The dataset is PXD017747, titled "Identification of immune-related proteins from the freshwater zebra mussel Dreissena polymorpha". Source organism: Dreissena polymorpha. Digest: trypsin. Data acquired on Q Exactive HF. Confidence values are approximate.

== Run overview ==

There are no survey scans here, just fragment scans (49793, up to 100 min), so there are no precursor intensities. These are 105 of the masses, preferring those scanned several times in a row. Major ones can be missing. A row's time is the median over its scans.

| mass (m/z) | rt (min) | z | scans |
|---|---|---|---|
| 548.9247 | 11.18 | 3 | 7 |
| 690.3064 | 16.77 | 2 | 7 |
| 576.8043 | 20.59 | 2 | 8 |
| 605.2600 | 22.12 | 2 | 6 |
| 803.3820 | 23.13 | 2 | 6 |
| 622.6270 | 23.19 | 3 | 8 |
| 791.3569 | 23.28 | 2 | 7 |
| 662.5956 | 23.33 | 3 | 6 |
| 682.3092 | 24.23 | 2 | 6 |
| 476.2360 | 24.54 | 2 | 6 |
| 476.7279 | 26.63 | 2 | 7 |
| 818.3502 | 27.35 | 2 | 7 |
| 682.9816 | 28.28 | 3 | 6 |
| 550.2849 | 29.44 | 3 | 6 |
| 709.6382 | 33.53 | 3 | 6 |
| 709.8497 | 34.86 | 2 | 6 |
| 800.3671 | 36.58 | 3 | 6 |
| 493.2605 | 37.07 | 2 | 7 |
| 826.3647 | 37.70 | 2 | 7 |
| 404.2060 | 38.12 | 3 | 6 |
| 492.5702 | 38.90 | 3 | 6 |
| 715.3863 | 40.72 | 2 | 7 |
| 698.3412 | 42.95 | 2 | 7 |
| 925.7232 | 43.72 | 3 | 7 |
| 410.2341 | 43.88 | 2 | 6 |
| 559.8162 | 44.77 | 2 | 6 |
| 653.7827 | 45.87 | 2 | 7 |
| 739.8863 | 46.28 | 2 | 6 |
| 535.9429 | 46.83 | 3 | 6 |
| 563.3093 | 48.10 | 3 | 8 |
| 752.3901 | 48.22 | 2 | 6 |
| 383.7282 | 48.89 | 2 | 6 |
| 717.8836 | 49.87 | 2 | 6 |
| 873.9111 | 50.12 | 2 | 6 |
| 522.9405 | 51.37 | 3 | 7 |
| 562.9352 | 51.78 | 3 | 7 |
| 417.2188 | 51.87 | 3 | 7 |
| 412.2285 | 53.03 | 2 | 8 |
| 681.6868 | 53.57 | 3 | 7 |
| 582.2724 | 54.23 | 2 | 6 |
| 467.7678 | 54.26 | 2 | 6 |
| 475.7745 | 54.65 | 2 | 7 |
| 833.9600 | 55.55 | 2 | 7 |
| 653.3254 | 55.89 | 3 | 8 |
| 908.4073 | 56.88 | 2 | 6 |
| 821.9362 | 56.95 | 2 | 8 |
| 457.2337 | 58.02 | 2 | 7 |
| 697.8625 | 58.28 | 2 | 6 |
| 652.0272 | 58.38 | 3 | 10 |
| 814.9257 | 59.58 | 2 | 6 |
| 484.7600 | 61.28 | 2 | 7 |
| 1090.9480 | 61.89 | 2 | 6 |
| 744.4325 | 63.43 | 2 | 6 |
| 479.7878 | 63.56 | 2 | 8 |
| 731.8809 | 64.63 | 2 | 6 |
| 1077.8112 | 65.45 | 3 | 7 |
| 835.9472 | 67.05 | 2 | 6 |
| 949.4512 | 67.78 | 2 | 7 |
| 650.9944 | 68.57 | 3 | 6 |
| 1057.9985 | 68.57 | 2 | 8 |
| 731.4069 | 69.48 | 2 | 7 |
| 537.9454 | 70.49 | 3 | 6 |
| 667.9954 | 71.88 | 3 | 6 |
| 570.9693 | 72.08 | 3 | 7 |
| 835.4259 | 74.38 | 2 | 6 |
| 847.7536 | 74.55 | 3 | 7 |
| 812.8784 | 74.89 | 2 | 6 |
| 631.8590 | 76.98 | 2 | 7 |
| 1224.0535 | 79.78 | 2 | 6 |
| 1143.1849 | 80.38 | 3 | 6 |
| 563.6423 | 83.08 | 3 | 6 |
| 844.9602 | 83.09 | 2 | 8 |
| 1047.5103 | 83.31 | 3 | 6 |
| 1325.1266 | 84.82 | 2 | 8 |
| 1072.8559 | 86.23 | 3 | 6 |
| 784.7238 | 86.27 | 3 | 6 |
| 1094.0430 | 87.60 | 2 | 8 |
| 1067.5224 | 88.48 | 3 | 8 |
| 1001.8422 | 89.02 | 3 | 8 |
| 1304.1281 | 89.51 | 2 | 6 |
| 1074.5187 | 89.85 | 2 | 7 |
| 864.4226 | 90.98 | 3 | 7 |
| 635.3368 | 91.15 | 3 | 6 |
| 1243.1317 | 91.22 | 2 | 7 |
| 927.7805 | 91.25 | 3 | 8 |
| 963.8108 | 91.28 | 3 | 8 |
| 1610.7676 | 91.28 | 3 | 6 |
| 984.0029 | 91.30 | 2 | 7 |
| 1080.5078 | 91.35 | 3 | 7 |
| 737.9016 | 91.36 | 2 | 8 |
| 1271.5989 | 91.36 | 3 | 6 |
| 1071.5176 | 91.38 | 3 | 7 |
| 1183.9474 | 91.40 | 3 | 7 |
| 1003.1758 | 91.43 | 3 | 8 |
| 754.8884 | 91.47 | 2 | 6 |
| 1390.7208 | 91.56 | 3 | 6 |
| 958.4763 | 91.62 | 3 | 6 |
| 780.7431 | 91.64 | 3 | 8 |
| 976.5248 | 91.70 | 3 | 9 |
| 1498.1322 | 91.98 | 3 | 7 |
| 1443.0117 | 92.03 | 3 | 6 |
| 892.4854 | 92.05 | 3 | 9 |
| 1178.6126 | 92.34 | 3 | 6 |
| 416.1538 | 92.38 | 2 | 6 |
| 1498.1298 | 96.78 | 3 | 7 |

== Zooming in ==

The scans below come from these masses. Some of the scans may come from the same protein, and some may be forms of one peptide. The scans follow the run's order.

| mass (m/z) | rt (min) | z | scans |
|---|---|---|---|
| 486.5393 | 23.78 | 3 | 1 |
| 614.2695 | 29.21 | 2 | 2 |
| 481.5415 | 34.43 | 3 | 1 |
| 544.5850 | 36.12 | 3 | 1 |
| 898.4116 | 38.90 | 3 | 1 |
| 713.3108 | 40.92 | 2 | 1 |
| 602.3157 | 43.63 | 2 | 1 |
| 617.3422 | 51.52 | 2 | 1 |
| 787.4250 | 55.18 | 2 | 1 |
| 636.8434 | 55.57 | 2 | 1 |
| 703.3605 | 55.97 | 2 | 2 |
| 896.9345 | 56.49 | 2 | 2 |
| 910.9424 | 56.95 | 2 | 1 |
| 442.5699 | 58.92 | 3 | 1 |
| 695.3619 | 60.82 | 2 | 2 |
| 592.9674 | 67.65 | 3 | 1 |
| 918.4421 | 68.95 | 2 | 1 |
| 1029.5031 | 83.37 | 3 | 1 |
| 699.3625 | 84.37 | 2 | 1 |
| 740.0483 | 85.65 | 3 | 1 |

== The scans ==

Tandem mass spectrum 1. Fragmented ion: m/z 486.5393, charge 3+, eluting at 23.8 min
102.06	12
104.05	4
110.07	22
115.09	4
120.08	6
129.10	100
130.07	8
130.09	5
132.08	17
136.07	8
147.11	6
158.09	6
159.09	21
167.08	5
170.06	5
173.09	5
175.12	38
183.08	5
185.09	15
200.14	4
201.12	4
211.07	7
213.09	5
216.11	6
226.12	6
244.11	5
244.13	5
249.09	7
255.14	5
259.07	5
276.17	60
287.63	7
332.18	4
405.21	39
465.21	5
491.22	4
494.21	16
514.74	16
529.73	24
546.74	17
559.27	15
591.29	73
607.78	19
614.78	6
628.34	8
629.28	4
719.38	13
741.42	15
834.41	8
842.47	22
Suggested sequence: M(ox)EAEM(ox)DKWETR
Chance of being right: 99%
What each peak is: 175.12 y1 | 276.17 y2 | 405.21 y3 | 591.29 y4 | 719.38 y5 | 834.41 y6 | 491.22 y7++ | 158.09 y1-NH3 | 287.63 y4-NH3++ | 546.74 y8-H2O++ | 213.09 b2-CH4SO | 259.07 b2-H2O | 249.09 a2 | 465.21 parent-CH4SO+++ | 102.06 immonium E | 104.05 immonium M | 159.09 immonium W

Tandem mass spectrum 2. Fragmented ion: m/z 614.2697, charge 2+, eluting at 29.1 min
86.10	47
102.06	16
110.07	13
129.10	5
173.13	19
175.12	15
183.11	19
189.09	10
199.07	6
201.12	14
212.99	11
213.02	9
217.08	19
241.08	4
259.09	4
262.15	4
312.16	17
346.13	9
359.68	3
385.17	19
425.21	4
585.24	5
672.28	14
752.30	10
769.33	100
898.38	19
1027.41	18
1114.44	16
Suggested sequence: LSEEPSC(cam)YSR
Chance of being right: 99%
What each peak is: 175.12 y1 | 262.15 y2 | 425.21 y3 | 585.24 y4 | 672.28 y5 | 769.33 y6 | 385.17 y6++ | 898.38 y7 | 1027.41 y8 | 1114.44 y9 | 201.12 b2 | 752.30 y6-NH3 | 183.11 b2-H2O | 312.16 b3-H2O | 173.13 a2 | 189.09 SE-CO internal | 199.07 SE-H2O internal | 217.08 SE internal | 241.08 EE-H2O internal | 259.09 EE internal | 346.13 SEE internal | 86.10 immonium L/I | 102.06 immonium E

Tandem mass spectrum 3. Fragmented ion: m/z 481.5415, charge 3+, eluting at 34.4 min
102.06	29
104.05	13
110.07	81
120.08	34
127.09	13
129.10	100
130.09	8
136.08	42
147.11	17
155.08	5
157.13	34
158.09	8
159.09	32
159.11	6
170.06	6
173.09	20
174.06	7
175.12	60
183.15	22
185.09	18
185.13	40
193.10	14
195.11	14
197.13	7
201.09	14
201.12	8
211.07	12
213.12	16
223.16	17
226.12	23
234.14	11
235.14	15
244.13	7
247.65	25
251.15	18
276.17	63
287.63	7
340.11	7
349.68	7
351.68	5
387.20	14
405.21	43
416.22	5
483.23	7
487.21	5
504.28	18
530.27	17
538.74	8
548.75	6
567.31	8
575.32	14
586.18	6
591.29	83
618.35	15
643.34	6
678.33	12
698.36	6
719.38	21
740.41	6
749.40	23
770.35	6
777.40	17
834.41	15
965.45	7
Suggested sequence: M(ox)EAEMDKWETR with an M+1 precursor
Chance of being right: 98%
What each peak is: 175.12 y1 | 276.17 y2 | 405.21 y3 | 591.29 y4 | 719.38 y5 | 834.41 y6 | 965.45 y7 | 483.23 y7++ | 158.09 y1-NH3 | 387.20 y3-H2O | 287.63 y4-NH3++ | 351.68 y5-NH3++ | 538.74 y8-H2O++ | 102.06 immonium E | 104.05 immonium M | 159.09 immonium W

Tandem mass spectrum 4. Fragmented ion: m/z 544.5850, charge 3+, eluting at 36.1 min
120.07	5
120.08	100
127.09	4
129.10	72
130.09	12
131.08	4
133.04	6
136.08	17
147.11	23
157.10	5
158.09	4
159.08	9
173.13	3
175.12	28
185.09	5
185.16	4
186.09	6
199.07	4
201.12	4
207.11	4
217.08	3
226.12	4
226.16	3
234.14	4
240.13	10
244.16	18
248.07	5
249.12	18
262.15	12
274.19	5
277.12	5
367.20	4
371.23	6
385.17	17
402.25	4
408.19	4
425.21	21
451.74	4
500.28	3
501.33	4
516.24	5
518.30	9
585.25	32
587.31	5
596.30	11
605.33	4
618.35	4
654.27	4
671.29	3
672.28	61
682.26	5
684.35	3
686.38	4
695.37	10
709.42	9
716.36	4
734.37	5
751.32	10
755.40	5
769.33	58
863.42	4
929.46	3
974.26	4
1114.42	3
Relative to scan 2, the neutral mass is about 404.21 Da heavier. Recurring here: that scan's y1, y2, y3, y4, y5, y6 and y6++. Moved by the same mass: that scan's b2 to 605.33 (b5 here).
Suggested sequence: FEKLSEEPSC(cam)YSR
Chance of being right: 99%
What each peak is: 175.12 y1 | 262.15 y2 | 425.21 y3 | 585.25 y4 | 672.28 y5 | 769.33 y6 | 385.17 y6++ | 277.12 b2 | 518.30 b4 | 605.33 b5 | 734.37 b6 | 158.09 y1-NH3 | 408.19 y3-NH3 | 751.32 y6-H2O | 500.28 b4-H2O | 716.36 b6-H2O | 249.12 a2 | 157.10 PS-CO internal | 173.13 LS-CO internal | 185.09 PS internal | 199.07 SE-H2O internal | 201.12 LS internal | 217.08 SE internal | 248.07 SC(cam) internal | 371.23 EKL internal | 120.08 immonium F | 133.04 immonium C(cam) | 136.08 immonium Y

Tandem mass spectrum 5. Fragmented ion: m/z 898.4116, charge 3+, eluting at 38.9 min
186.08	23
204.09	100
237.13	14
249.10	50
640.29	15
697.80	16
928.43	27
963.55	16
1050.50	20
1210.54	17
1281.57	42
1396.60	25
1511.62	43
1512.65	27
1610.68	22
Suggested sequence: QHENSHLVHVDDAC(cam)ENEFLKDR with an M+1 precursor
Chance of being right: 85%
Next best: other (prob. 15%)
What each peak is: 1050.50 y8 | 1210.54 y9 | 1281.57 y10 | 1396.60 y11 | 1511.62 y12 | 1610.68 y13 | 249.10 b2-NH3 | 928.43 b8-NH3 | 640.29 b11-NH3++ | 697.80 b12-NH3++ | 237.13 VH internal

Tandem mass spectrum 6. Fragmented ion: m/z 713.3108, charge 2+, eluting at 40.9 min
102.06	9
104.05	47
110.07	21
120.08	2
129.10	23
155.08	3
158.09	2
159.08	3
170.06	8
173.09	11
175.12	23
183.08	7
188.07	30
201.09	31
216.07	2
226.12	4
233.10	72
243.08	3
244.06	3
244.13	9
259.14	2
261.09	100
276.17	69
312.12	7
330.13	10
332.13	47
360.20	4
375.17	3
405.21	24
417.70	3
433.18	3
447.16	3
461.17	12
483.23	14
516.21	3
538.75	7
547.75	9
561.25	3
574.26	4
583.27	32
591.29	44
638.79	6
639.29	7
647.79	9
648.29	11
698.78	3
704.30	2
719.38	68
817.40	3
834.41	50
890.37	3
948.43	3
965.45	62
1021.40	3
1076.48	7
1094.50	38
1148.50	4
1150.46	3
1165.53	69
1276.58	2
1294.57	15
Against scan 1, the neutral mass is about 31.99 Da lighter. The peaks in common include scan 1's y1, y2, y3, y4, y5 and y6.
Suggested sequence: MEAEMDKWETR
Chance of being right: 99%
What each peak is: 175.12 y1 | 276.17 y2 | 405.21 y3 | 591.29 y4 | 719.38 y5 | 360.20 y5++ | 834.41 y6 | 417.70 y6++ | 965.45 y7 | 483.23 y7++ | 1094.50 y8 | 547.75 y8++ | 1165.53 y9 | 583.27 y9++ | 1294.57 y10 | 647.79 y10++ | 261.09 b2 | 332.13 b3 | 461.17 b4 | 1021.40 b8 | 1150.46 b9 | 158.09 y1-NH3 | 259.14 y2-NH3 | 574.26 y4-NH3 | 948.43 y7-NH3 | 1076.48 y8-H2O | 538.75 y8-H2O++ | 1148.50 y9-NH3 | 1276.58 y10-H2O | 638.79 y10-H2O++ | 243.08 b2-H2O | 233.10 a2 | 433.18 a4 | 704.30 parent-H2O++ | 173.09 EA-CO internal | 183.08 EA-H2O internal | 201.09 EA internal | 244.13 DK internal | 312.12 EAE-H2O internal | 330.13 EAE internal | 375.17 MDK internal | 447.16 AEMD internal | 561.25 MDKW internal | 102.06 immonium E | 104.05 immonium M | 639.29 y10-H2O++ 13C | 648.29 y10++ 13C

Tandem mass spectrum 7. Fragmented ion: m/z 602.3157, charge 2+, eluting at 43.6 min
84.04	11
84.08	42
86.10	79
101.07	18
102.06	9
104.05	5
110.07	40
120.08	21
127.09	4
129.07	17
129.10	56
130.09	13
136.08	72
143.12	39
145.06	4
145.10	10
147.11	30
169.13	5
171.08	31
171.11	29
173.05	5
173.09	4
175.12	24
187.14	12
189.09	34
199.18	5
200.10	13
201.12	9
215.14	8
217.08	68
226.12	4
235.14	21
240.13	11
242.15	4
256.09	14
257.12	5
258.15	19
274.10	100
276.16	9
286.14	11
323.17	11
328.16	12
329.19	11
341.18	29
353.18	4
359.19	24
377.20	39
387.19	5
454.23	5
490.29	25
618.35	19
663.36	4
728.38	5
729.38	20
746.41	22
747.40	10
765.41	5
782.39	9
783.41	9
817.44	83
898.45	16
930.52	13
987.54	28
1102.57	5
Suggested sequence: TDGLAQQLTEK
Chance of being right: 99%
What each peak is: 147.11 y1 | 276.16 y2 | 377.20 y3 | 490.29 y4 | 618.35 y5 | 746.41 y6 | 817.44 y7 | 930.52 y8 | 987.54 y9 | 1102.57 y10 | 217.08 b2 | 274.10 b3 | 387.19 b4 | 129.10 y1-H2O | 130.09 y1-NH3 | 258.15 y2-H2O | 359.19 y3-H2O | 728.38 y6-H2O | 729.38 y6-NH3 | 256.09 b3-H2O | 189.09 a2 | 143.12 GL-CO internal | 145.06 DG-CO internal | 171.11 GL internal | 173.05 DG internal | 187.14 LT-CO internal | 200.10 AQ internal | 215.14 LT internal | 242.15 QL internal | 257.12 QQ internal | 286.14 DGL internal | 328.16 AQQ internal | 84.04 immonium E-H2O | 84.08 immonium K-NH3 | 86.10 immonium L/I | 101.07 immonium Q | 102.06 immonium E

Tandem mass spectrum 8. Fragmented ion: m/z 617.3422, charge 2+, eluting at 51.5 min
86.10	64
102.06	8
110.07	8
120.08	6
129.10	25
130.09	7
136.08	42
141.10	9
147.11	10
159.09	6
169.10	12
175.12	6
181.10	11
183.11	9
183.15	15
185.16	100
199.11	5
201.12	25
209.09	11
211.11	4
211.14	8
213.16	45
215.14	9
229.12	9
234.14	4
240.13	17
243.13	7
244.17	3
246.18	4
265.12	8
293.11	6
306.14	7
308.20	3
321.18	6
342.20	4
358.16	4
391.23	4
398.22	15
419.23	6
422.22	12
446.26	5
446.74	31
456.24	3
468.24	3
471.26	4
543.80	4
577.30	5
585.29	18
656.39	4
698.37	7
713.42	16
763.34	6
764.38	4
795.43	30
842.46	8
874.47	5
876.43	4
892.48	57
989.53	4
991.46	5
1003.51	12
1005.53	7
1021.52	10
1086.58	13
Suggested sequence: VIEPPLYTSSK
Chance of being right: 75%
Next best: other (prob. 25%)
What each peak is: 147.11 y1 | 234.14 y2 | 321.18 y3 | 422.22 y4 | 585.29 y5 | 698.37 y6 | 795.43 y7 | 398.22 y7++ | 892.48 y8 | 446.74 y8++ | 1021.52 y9 | 213.16 b2 | 342.20 b3 | 129.10 y1-H2O | 130.09 y1-NH3 | 874.47 y8-H2O | 1003.51 y9-H2O | 185.16 a2 | 183.15 PL-CO internal | 211.14 PL internal | 215.14 IE-CO internal | 243.13 IE internal | 265.12 YT internal | 308.20 PPL internal | 471.26 PPLY internal | 86.10 immonium L/I | 102.06 immonium E | 136.08 immonium Y

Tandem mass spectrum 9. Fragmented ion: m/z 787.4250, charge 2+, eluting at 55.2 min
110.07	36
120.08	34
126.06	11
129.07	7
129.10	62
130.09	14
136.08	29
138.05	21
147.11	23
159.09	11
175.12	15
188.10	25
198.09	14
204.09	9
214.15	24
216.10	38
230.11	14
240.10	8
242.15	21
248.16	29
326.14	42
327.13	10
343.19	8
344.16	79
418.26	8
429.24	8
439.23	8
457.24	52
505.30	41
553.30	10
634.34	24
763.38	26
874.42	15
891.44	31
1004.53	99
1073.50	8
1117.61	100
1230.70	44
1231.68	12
Suggested sequence: NTQIILQEESGITK
Chance of being right: 99%
What each peak is: 147.11 y1 | 248.16 y2 | 418.26 y4 | 505.30 y5 | 634.34 y6 | 763.38 y7 | 891.44 y8 | 1004.53 y9 | 1117.61 y10 | 1230.70 y11 | 216.10 b2 | 344.16 b3 | 457.24 b4 | 129.10 y1-H2O | 130.09 y1-NH3 | 874.42 y8-NH3 | 198.09 b2-H2O | 326.14 b3-H2O | 327.13 b3-NH3 | 439.23 b4-H2O | 553.30 b5-NH3 | 188.10 a2 | 214.15 QI-CO internal | 230.11 TQ internal | 242.15 QI internal

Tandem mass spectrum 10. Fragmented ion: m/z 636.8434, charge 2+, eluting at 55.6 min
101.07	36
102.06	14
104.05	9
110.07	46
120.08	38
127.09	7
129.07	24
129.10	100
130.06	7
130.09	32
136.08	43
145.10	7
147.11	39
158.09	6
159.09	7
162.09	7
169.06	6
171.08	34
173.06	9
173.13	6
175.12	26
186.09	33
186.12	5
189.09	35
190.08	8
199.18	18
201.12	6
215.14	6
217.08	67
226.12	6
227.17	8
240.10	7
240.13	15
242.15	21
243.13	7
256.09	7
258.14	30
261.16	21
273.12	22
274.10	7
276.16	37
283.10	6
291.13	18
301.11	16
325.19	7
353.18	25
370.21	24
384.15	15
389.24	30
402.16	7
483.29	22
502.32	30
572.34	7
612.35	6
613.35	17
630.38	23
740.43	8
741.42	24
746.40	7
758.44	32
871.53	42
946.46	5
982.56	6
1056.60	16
Suggested sequence: TDGQLQQLIEK
Chance of being right: 50%
Next best: TDGQLQQLLEK (prob. 50%)
What each peak is for the leading candidate: 147.11 y1 | 276.16 y2 | 389.24 y3 | 502.32 y4 | 630.38 y5 | 758.44 y6 | 871.53 y7 | 1056.60 y9 | 217.08 b2 | 274.10 b3 | 402.16 b4 | 129.10 y1-H2O | 130.09 y1-NH3 | 258.14 y2-H2O | 613.35 y5-NH3 | 740.43 y6-H2O | 741.42 y6-NH3 | 982.56 y8-NH3 | 256.09 b3-H2O | 384.15 b4-H2O | 189.09 a2 | 301.11 DGQ internal | 370.21 QLQ internal | 483.29 LQQL internal | 101.07 immonium Q | 102.06 immonium E

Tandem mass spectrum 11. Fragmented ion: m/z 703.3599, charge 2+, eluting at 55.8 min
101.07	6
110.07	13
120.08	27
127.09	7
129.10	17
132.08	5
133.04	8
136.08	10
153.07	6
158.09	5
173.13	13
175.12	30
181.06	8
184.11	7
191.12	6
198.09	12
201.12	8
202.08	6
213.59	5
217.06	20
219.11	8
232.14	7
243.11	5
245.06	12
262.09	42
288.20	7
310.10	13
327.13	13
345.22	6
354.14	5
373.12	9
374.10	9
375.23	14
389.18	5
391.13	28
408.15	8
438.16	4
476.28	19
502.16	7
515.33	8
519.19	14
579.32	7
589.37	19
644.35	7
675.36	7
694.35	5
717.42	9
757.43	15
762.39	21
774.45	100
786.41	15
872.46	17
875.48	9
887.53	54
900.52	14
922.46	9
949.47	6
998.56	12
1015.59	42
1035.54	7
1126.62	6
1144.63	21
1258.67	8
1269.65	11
Suggested sequence: M(ox)NEQLGQLTSLR
Chance of being right: 99%
What each peak is: 175.12 y1 | 288.20 y2 | 375.23 y3 | 476.28 y4 | 589.37 y5 | 717.42 y6 | 774.45 y7 | 887.53 y8 | 1015.59 y9 | 1144.63 y10 | 1258.67 y11 | 262.09 b2 | 391.13 b3 | 519.19 b4 | 158.09 y1-NH3 | 998.56 y9-NH3 | 1126.62 y10-H2O | 198.09 b2-CH4SO | 245.06 b2-NH3 | 327.13 b3-CH4SO | 373.12 b3-H2O | 374.10 b3-NH3 | 502.16 b4-NH3 | 694.35 parent-H2O++ | 173.13 SL-CO internal | 201.12 SL internal | 101.07 immonium Q

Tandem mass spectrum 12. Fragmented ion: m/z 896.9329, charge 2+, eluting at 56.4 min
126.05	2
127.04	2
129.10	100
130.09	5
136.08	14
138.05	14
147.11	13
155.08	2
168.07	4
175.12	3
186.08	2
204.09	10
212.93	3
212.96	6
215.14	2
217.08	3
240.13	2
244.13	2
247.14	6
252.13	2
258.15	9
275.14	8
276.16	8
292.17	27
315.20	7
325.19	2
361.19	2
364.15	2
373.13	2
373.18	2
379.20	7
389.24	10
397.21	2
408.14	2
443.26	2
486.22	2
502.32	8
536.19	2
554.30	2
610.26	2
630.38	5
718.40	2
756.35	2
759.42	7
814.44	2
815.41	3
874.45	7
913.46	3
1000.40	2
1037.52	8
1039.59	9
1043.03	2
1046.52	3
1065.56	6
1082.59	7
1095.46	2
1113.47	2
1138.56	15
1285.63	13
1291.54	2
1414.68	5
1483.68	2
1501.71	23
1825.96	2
Suggested sequence: YKSEFTYDEQLLEK
Chance of being right: 99%
What each peak is: 147.11 y1 | 276.16 y2 | 389.24 y3 | 502.32 y4 | 630.38 y5 | 759.42 y6 | 874.45 y7 | 1037.52 y8 | 1138.56 y9 | 1285.63 y10 | 1414.68 y11 | 1501.71 y12 | 815.41 y13++ | 292.17 b2 | 379.20 b3 | 756.35 b6 | 1291.54 b10 | 129.10 y1-H2O | 130.09 y1-NH3 | 258.15 y2-H2O | 275.14 b2-NH3 | 361.19 b3-H2O | 217.08 SE internal | 364.15 SEF internal | 408.14 YDE internal | 136.08 immonium Y

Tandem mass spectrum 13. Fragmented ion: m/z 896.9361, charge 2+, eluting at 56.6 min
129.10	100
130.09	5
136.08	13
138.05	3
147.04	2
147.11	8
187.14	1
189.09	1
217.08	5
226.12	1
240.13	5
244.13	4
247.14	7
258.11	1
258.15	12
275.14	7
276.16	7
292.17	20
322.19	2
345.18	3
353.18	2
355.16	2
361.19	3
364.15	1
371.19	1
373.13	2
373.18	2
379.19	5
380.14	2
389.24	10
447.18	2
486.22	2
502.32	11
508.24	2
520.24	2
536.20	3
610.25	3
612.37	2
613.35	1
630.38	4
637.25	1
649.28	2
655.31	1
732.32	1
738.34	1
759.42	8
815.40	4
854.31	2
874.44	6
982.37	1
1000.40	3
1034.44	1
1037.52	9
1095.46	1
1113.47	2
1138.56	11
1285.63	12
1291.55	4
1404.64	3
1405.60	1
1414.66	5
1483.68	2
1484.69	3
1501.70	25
The same precursor as scan 12 and at about the same time. Recurring here: scan 12's y6, y7, y8, y9, y10, y11, y12 and y13++.
Suggested sequence: YKSEFTYDEQLLEK
Chance of being right: 99%
What each peak is: 147.11 y1 | 276.16 y2 | 389.24 y3 | 502.32 y4 | 630.38 y5 | 759.42 y6 | 874.44 y7 | 1037.52 y8 | 1138.56 y9 | 1285.63 y10 | 1414.66 y11 | 1501.70 y12 | 815.40 y13++ | 292.17 b2 | 379.19 b3 | 508.24 b4 | 655.31 b5 | 1034.44 b8 | 1291.55 b10 | 1404.64 b11 | 129.10 y1-H2O | 130.09 y1-NH3 | 258.15 y2-H2O | 612.37 y5-H2O | 613.35 y5-NH3 | 1483.68 y12-H2O | 1484.69 y12-NH3 | 275.14 b2-NH3 | 361.19 b3-H2O | 738.34 b6-H2O | 189.09 SE-CO internal | 217.08 SE internal | 345.18 KSE internal | 353.18 EQL-H2O internal | 364.15 SEF internal | 371.19 EQL internal | 380.14 TYD internal | 486.22 DEQL internal | 536.20 YDEQ internal | 136.08 immonium Y

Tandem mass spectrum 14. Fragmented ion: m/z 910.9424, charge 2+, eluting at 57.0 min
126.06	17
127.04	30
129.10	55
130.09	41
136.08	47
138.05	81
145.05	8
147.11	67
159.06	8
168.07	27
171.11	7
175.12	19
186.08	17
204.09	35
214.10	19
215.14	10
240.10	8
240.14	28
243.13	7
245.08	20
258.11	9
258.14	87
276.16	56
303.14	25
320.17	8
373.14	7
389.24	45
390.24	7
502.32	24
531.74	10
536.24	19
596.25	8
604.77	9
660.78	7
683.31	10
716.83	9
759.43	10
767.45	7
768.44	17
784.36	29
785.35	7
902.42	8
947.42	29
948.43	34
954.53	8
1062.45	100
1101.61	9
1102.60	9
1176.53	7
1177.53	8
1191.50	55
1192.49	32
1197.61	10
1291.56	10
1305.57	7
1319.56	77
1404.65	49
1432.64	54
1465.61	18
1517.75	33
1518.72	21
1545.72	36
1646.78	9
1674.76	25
Suggested sequence: YRSEFTYDEQLLEK
Chance of being right: 99%
What each peak is: 147.11 y1 | 276.16 y2 | 389.24 y3 | 502.32 y4 | 759.43 y6 | 320.17 b2 | 536.24 b4 | 683.31 b5 | 784.36 b6 | 947.42 b7 | 1062.45 b8 | 531.74 b8++ | 1191.50 b9 | 596.25 b9++ | 1319.56 b10 | 1432.64 b11 | 716.83 b11++ | 1545.72 b12 | 1674.76 b13 | 129.10 y1-H2O | 130.09 y1-NH3 | 258.14 y2-H2O | 303.14 b2-NH3 | 1291.56 a10 | 902.42 parent-NH3++ | 215.14 LE-CO internal | 243.13 LE internal | 245.08 DE internal | 373.14 DEQ internal | 136.08 immonium Y | 948.43 b7 13C

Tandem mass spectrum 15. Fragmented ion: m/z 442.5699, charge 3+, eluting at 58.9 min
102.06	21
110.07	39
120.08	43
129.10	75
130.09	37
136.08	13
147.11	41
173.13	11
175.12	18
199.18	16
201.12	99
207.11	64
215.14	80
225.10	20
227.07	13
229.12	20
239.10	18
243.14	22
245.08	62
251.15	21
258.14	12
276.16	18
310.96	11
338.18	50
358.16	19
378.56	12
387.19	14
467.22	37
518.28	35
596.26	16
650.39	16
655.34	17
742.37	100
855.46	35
Suggested sequence: LEDLISHLEEK
Chance of being right: 99%
What each peak is: 147.11 y1 | 276.16 y2 | 518.28 y4 | 655.34 y5 | 742.37 y6 | 855.46 y7 | 243.14 b2 | 358.16 b3 | 129.10 y1-H2O | 130.09 y1-NH3 | 258.14 y2-H2O | 387.19 y3-H2O | 215.14 a2 | 173.13 IS-CO internal | 201.12 IS internal | 225.10 SH internal | 227.07 ED-H2O internal | 229.12 DL internal | 245.08 ED internal | 251.15 HL internal | 338.18 ISH internal | 102.06 immonium E | 110.07 immonium H

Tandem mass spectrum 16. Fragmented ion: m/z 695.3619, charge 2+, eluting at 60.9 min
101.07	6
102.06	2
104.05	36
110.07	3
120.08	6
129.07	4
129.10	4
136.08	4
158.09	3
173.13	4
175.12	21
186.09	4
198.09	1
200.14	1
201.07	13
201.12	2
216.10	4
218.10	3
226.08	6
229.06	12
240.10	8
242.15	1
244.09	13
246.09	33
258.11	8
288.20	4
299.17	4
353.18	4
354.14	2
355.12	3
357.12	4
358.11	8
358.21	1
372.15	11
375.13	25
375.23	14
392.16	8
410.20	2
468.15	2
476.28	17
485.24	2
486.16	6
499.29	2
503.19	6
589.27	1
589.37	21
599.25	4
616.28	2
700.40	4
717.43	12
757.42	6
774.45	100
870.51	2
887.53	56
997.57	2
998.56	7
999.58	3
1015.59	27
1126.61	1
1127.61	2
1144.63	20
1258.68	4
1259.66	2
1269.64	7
Against scan 11, the neutral mass is about 16.00 Da lighter. Shared peaks include that scan's y4, y5, y6, y7, y8, y9, y10 and y11. Shifted by that mass: scan 11's b2 to 246.09, b3 to 375.13, b4 to 503.19.
Suggested sequence: MNEQLGQLTSLR
Chance of being right: 99%
What each peak is: 175.12 y1 | 288.20 y2 | 375.23 y3 | 476.28 y4 | 589.37 y5 | 717.43 y6 | 774.45 y7 | 887.53 y8 | 1015.59 y9 | 1144.63 y10 | 1258.68 y11 | 246.09 b2 | 375.13 b3 | 503.19 b4 | 616.28 b5 | 158.09 y1-NH3 | 358.21 y3-NH3 | 700.40 y6-NH3 | 757.42 y7-NH3 | 870.51 y8-NH3 | 998.56 y9-NH3 | 499.29 y9-H2O++ | 1127.61 y10-NH3 | 229.06 b2-NH3 | 357.12 b3-H2O | 358.11 b3-NH3 | 486.16 b4-NH3 | 599.25 b5-NH3 | 218.10 a2 | 173.13 SL-CO internal | 186.09 GQ internal | 201.12 SL internal | 216.10 NE-CO internal | 226.08 NE-H2O internal | 240.10 EQ-H2O internal | 242.15 QL internal | 244.09 NE internal | 258.11 EQ internal | 299.17 QLG internal | 354.14 NEQ-H2O internal | 372.15 NEQ internal | 485.24 NEQL internal | 101.07 immonium Q | 102.06 immonium E | 104.05 immonium M

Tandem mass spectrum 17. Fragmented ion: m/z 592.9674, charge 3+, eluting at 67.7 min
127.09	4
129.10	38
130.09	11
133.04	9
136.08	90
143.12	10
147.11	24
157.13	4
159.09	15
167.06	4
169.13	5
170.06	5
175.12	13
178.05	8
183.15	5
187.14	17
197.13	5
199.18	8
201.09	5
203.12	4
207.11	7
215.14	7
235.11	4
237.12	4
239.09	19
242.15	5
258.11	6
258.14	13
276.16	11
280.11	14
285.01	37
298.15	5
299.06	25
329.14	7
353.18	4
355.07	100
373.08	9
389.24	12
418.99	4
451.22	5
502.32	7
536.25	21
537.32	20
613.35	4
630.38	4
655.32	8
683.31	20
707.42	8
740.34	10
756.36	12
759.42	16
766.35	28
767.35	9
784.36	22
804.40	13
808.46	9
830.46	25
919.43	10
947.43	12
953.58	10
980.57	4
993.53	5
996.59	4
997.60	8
Suggested sequence: YRSEFTYAEQLLEK
Chance of being right: 99%
What each peak is: 147.11 y1 | 276.16 y2 | 389.24 y3 | 502.32 y4 | 630.38 y5 | 759.42 y6 | 830.46 y7 | 993.53 y8 | 536.25 b4 | 683.31 b5 | 784.36 b6 | 947.43 b7 | 129.10 y1-H2O | 130.09 y1-NH3 | 258.14 y2-H2O | 613.35 y5-NH3 | 766.35 b6-H2O | 655.32 a5 | 756.36 a6 | 919.43 a7 | 329.14 AEQ internal | 136.08 immonium Y

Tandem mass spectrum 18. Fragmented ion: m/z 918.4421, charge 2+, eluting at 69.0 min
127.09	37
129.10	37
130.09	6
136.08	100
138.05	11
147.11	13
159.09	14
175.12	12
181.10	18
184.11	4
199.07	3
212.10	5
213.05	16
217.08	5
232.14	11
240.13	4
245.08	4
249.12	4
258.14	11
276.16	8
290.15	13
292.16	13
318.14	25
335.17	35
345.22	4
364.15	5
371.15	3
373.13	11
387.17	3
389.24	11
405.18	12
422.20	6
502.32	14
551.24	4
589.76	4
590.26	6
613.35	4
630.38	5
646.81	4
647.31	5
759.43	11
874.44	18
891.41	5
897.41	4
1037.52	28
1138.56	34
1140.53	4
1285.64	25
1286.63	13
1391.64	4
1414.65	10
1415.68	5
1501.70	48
Compared with scan 13, the neutral mass is about 43.01 Da heavier. Shared peaks include that scan's y5, y6, y7, y8, y9, y10, y11 and y12. Moved by the same mass: scan 13's b2 to 335.17, b3 to 422.20.
Suggested sequence: YK(carb)SEFTYDEQLLEK
Chance of being right: 90%
What each peak is: 147.11 y1 | 276.16 y2 | 389.24 y3 | 502.32 y4 | 630.38 y5 | 759.43 y6 | 874.44 y7 | 1037.52 y8 | 1138.56 y9 | 1285.64 y10 | 1414.65 y11 | 1501.70 y12 | 335.17 b2 | 422.20 b3 | 551.24 b4 | 129.10 y1-H2O | 130.09 y1-NH3 | 258.14 y2-H2O | 613.35 y5-NH3 | 318.14 b2-NH3 | 405.18 b3-NH3 | 199.07 SE-H2O internal | 217.08 SE internal | 245.08 DE internal | 249.12 FT internal | 364.15 SEF internal | 373.13 DEQ internal | 136.08 immonium Y

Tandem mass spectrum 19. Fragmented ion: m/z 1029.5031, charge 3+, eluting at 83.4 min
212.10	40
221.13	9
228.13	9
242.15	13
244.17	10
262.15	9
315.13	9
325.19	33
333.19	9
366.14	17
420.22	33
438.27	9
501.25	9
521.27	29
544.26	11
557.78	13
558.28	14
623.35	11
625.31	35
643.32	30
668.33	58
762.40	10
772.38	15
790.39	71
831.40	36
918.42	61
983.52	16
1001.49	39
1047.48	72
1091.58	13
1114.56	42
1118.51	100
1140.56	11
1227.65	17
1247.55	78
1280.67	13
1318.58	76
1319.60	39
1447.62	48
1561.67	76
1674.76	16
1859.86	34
Suggested sequence: GFTHTVFPNLLGQLNEAEAESYFTSASR
Chance of being right: 99%
What each peak is: 262.15 y2 | 333.19 y3 | 420.22 y4 | 521.27 y5 | 668.33 y6 | 831.40 y7 | 918.42 y8 | 1047.48 y9 | 1118.51 y10 | 1247.55 y11 | 1318.58 y12 | 1447.62 y13 | 1561.67 y14 | 1674.76 y15 | 1859.86 y17 | 544.26 b5 | 643.32 b6 | 790.39 b7 | 1001.49 b9 | 501.25 b9++ | 1114.56 b10 | 557.78 b10++ | 1227.65 b11 | 1140.56 y21-NH3++ | 625.31 b6-H2O | 772.38 b7-H2O | 762.40 a7 | 212.10 PN internal | 228.13 NL internal | 242.15 QL internal | 315.13 NEA internal | 325.19 PNL internal | 438.27 PNLL internal | 623.35 PNLLGQ internal | 558.28 b10++ 13C

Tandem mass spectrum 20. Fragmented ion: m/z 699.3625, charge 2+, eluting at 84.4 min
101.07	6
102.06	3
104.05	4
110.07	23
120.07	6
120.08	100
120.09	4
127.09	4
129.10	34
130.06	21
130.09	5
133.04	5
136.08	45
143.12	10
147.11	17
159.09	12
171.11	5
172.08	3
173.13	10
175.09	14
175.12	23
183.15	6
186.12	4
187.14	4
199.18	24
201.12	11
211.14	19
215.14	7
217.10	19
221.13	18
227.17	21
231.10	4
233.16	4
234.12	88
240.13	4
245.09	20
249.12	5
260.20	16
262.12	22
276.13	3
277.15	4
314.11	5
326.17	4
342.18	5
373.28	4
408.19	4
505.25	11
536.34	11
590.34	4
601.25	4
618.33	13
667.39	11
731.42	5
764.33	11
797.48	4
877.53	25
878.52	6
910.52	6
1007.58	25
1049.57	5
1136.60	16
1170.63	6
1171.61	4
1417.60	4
Suggested sequence: NFSGDPLMYLLK
Chance of being right: 99%
What each peak is: 147.11 y1 | 260.20 y2 | 373.28 y3 | 536.34 y4 | 667.39 y5 | 877.53 y7 | 1049.57 y9 | 1136.60 y10 | 262.12 b2 | 129.10 y1-H2O | 130.09 y1-NH3 | 245.09 b2-NH3 | 234.12 a2 | 183.15 PL-CO internal | 199.18 LL-CO internal | 211.14 PL internal | 227.17 LL internal | 277.15 YL internal | 326.17 DPL internal | 342.18 PLM internal | 408.19 LMY internal | 505.25 PLMY internal | 731.42 PLMYLL internal | 104.05 immonium M | 120.08 immonium F | 136.08 immonium Y

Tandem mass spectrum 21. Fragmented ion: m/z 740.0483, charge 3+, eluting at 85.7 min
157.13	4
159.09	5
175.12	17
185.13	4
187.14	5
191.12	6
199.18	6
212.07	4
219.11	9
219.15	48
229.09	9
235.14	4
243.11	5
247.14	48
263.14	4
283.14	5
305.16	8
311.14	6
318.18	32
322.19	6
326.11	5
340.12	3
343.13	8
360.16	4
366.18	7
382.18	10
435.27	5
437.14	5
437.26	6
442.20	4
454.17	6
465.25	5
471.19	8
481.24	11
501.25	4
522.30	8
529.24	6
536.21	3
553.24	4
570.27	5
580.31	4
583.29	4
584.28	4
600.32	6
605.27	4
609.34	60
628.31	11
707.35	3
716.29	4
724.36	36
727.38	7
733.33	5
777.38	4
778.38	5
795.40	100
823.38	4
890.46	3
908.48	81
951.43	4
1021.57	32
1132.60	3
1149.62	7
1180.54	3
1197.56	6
Suggested sequence: VFAFYVNNNQLIADSSLFR
Chance of being right: 75%
Next best: other (prob. 25%)
What each peak is: 175.12 y1 | 322.19 y2 | 435.27 y3 | 522.30 y4 | 609.34 y5 | 724.36 y6 | 795.40 y7 | 908.48 y8 | 1021.57 y9 | 1149.62 y10 | 247.14 b2 | 318.18 b3 | 465.25 b4 | 628.31 b5 | 727.38 b6 | 1197.56 b10 | 305.16 y2-NH3 | 777.38 y7-H2O | 778.38 y7-NH3 | 1132.60 y10-NH3 | 1180.54 b10-NH3 | 219.15 a2 | 437.26 a4 | 600.32 a5 | 157.13 IA-CO internal | 185.13 IA internal | 191.12 FA-CO internal | 219.11 FA internal | 229.09 NN internal | 235.14 YV-CO internal | 243.11 NQ internal | 263.14 YV internal | 283.14 FY-CO internal | 311.14 FY internal | 366.18 FAF internal | 382.18 AFY internal | 442.20 VNNN internal | 471.19 NNNQ internal | 481.24 AFYV internal | 529.24 FAFY internal

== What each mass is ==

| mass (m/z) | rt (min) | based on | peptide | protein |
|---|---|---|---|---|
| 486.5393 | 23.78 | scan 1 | M(ox)EAEM(ox)DKWETR | C-type lectin domain-containing protein (A0A9D4GEB7) |
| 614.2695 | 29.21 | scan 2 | LSEEPSC(cam)YSR | Uncharacterized protein (A0A9D4LVZ1) |
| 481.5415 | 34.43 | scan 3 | M(ox)EAEMDKWETR with an M+1 precursor | C-type lectin domain-containing protein (A0A9D4GEB7) |
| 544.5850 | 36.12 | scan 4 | FEKLSEEPSC(cam)YSR | Uncharacterized protein (A0A9D4LVZ1) |
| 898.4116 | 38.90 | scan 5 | QHENSHLVHVDDAC(cam)ENEFLKDR with an M+1 precursor | C-type lectin domain-containing protein (A0A9D4GEB7) |
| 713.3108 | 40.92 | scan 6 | MEAEMDKWETR | C-type lectin domain-containing protein (A0A9D4GEB7) |
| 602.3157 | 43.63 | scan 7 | TDGLAQQLTEK | C-type lectin domain-containing protein (A0A9D4GEB7) |
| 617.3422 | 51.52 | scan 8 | VIEPPLYTSSK (uncertain) | - |
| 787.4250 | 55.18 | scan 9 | NTQIILQEESGITK | methylmalonyl-CoA mutase (A0A9D4C2V9) |
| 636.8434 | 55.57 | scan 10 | TDGQLQQLIEK (I or L uncertain) | a variant or close relative of C-type lectin domain-containing protein (A0A9D4GEB7) |
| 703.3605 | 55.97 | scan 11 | M(ox)NEQLGQLTSLR | C-type lectin domain-containing protein (A0A9D4GEB7) |
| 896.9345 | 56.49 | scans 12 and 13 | YKSEFTYDEQLLEK | a variant or close relative of C-type lectin domain-containing protein (A0A9D4GEB7) |
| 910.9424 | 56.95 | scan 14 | YRSEFTYDEQLLEK | C-type lectin domain-containing protein (A0A9D4GEB7) |
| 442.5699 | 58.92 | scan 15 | LEDLISHLEEK | Uncharacterized protein (A0A9D4LVZ1) |
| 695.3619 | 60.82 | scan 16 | MNEQLGQLTSLR | C-type lectin domain-containing protein (A0A9D4GEB7) |
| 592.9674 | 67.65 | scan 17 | YRSEFTYAEQLLEK | a variant or close relative of C-type lectin domain-containing protein (A0A9D4GEB7) |
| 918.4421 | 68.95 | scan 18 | YK(carb)SEFTYDEQLLEK | a variant or close relative of C-type lectin domain-containing protein (A0A9D4GEB7) |
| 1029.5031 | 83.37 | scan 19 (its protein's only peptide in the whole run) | GFTHTVFPNLLGQLNEAEAESYFTSASR | FZ domain-containing protein (A0A9D4HB66) (rests on one peptide) |
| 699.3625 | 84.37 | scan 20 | NFSGDPLMYLLK | ELMO domain-containing protein (A0A9D4E635) |
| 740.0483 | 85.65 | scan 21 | VFAFYVNNNQLIADSSLFR (uncertain) | - |

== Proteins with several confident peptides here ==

- Scans 1, 3, 5, 6, 7, 10, 11, 12, 13, 14, 16, 17 and 18: 8 peptides of C-type lectin domain-containing protein (DPMN_142366, A0A9D4GEB7) or of its close relatives.
- Scans 2, 4 and 15: 3 peptides of Uncharacterized protein (DPMN_027815, A0A9D4LVZ1). These scans cover residues 22-34 and 55-65 of its 106 residues.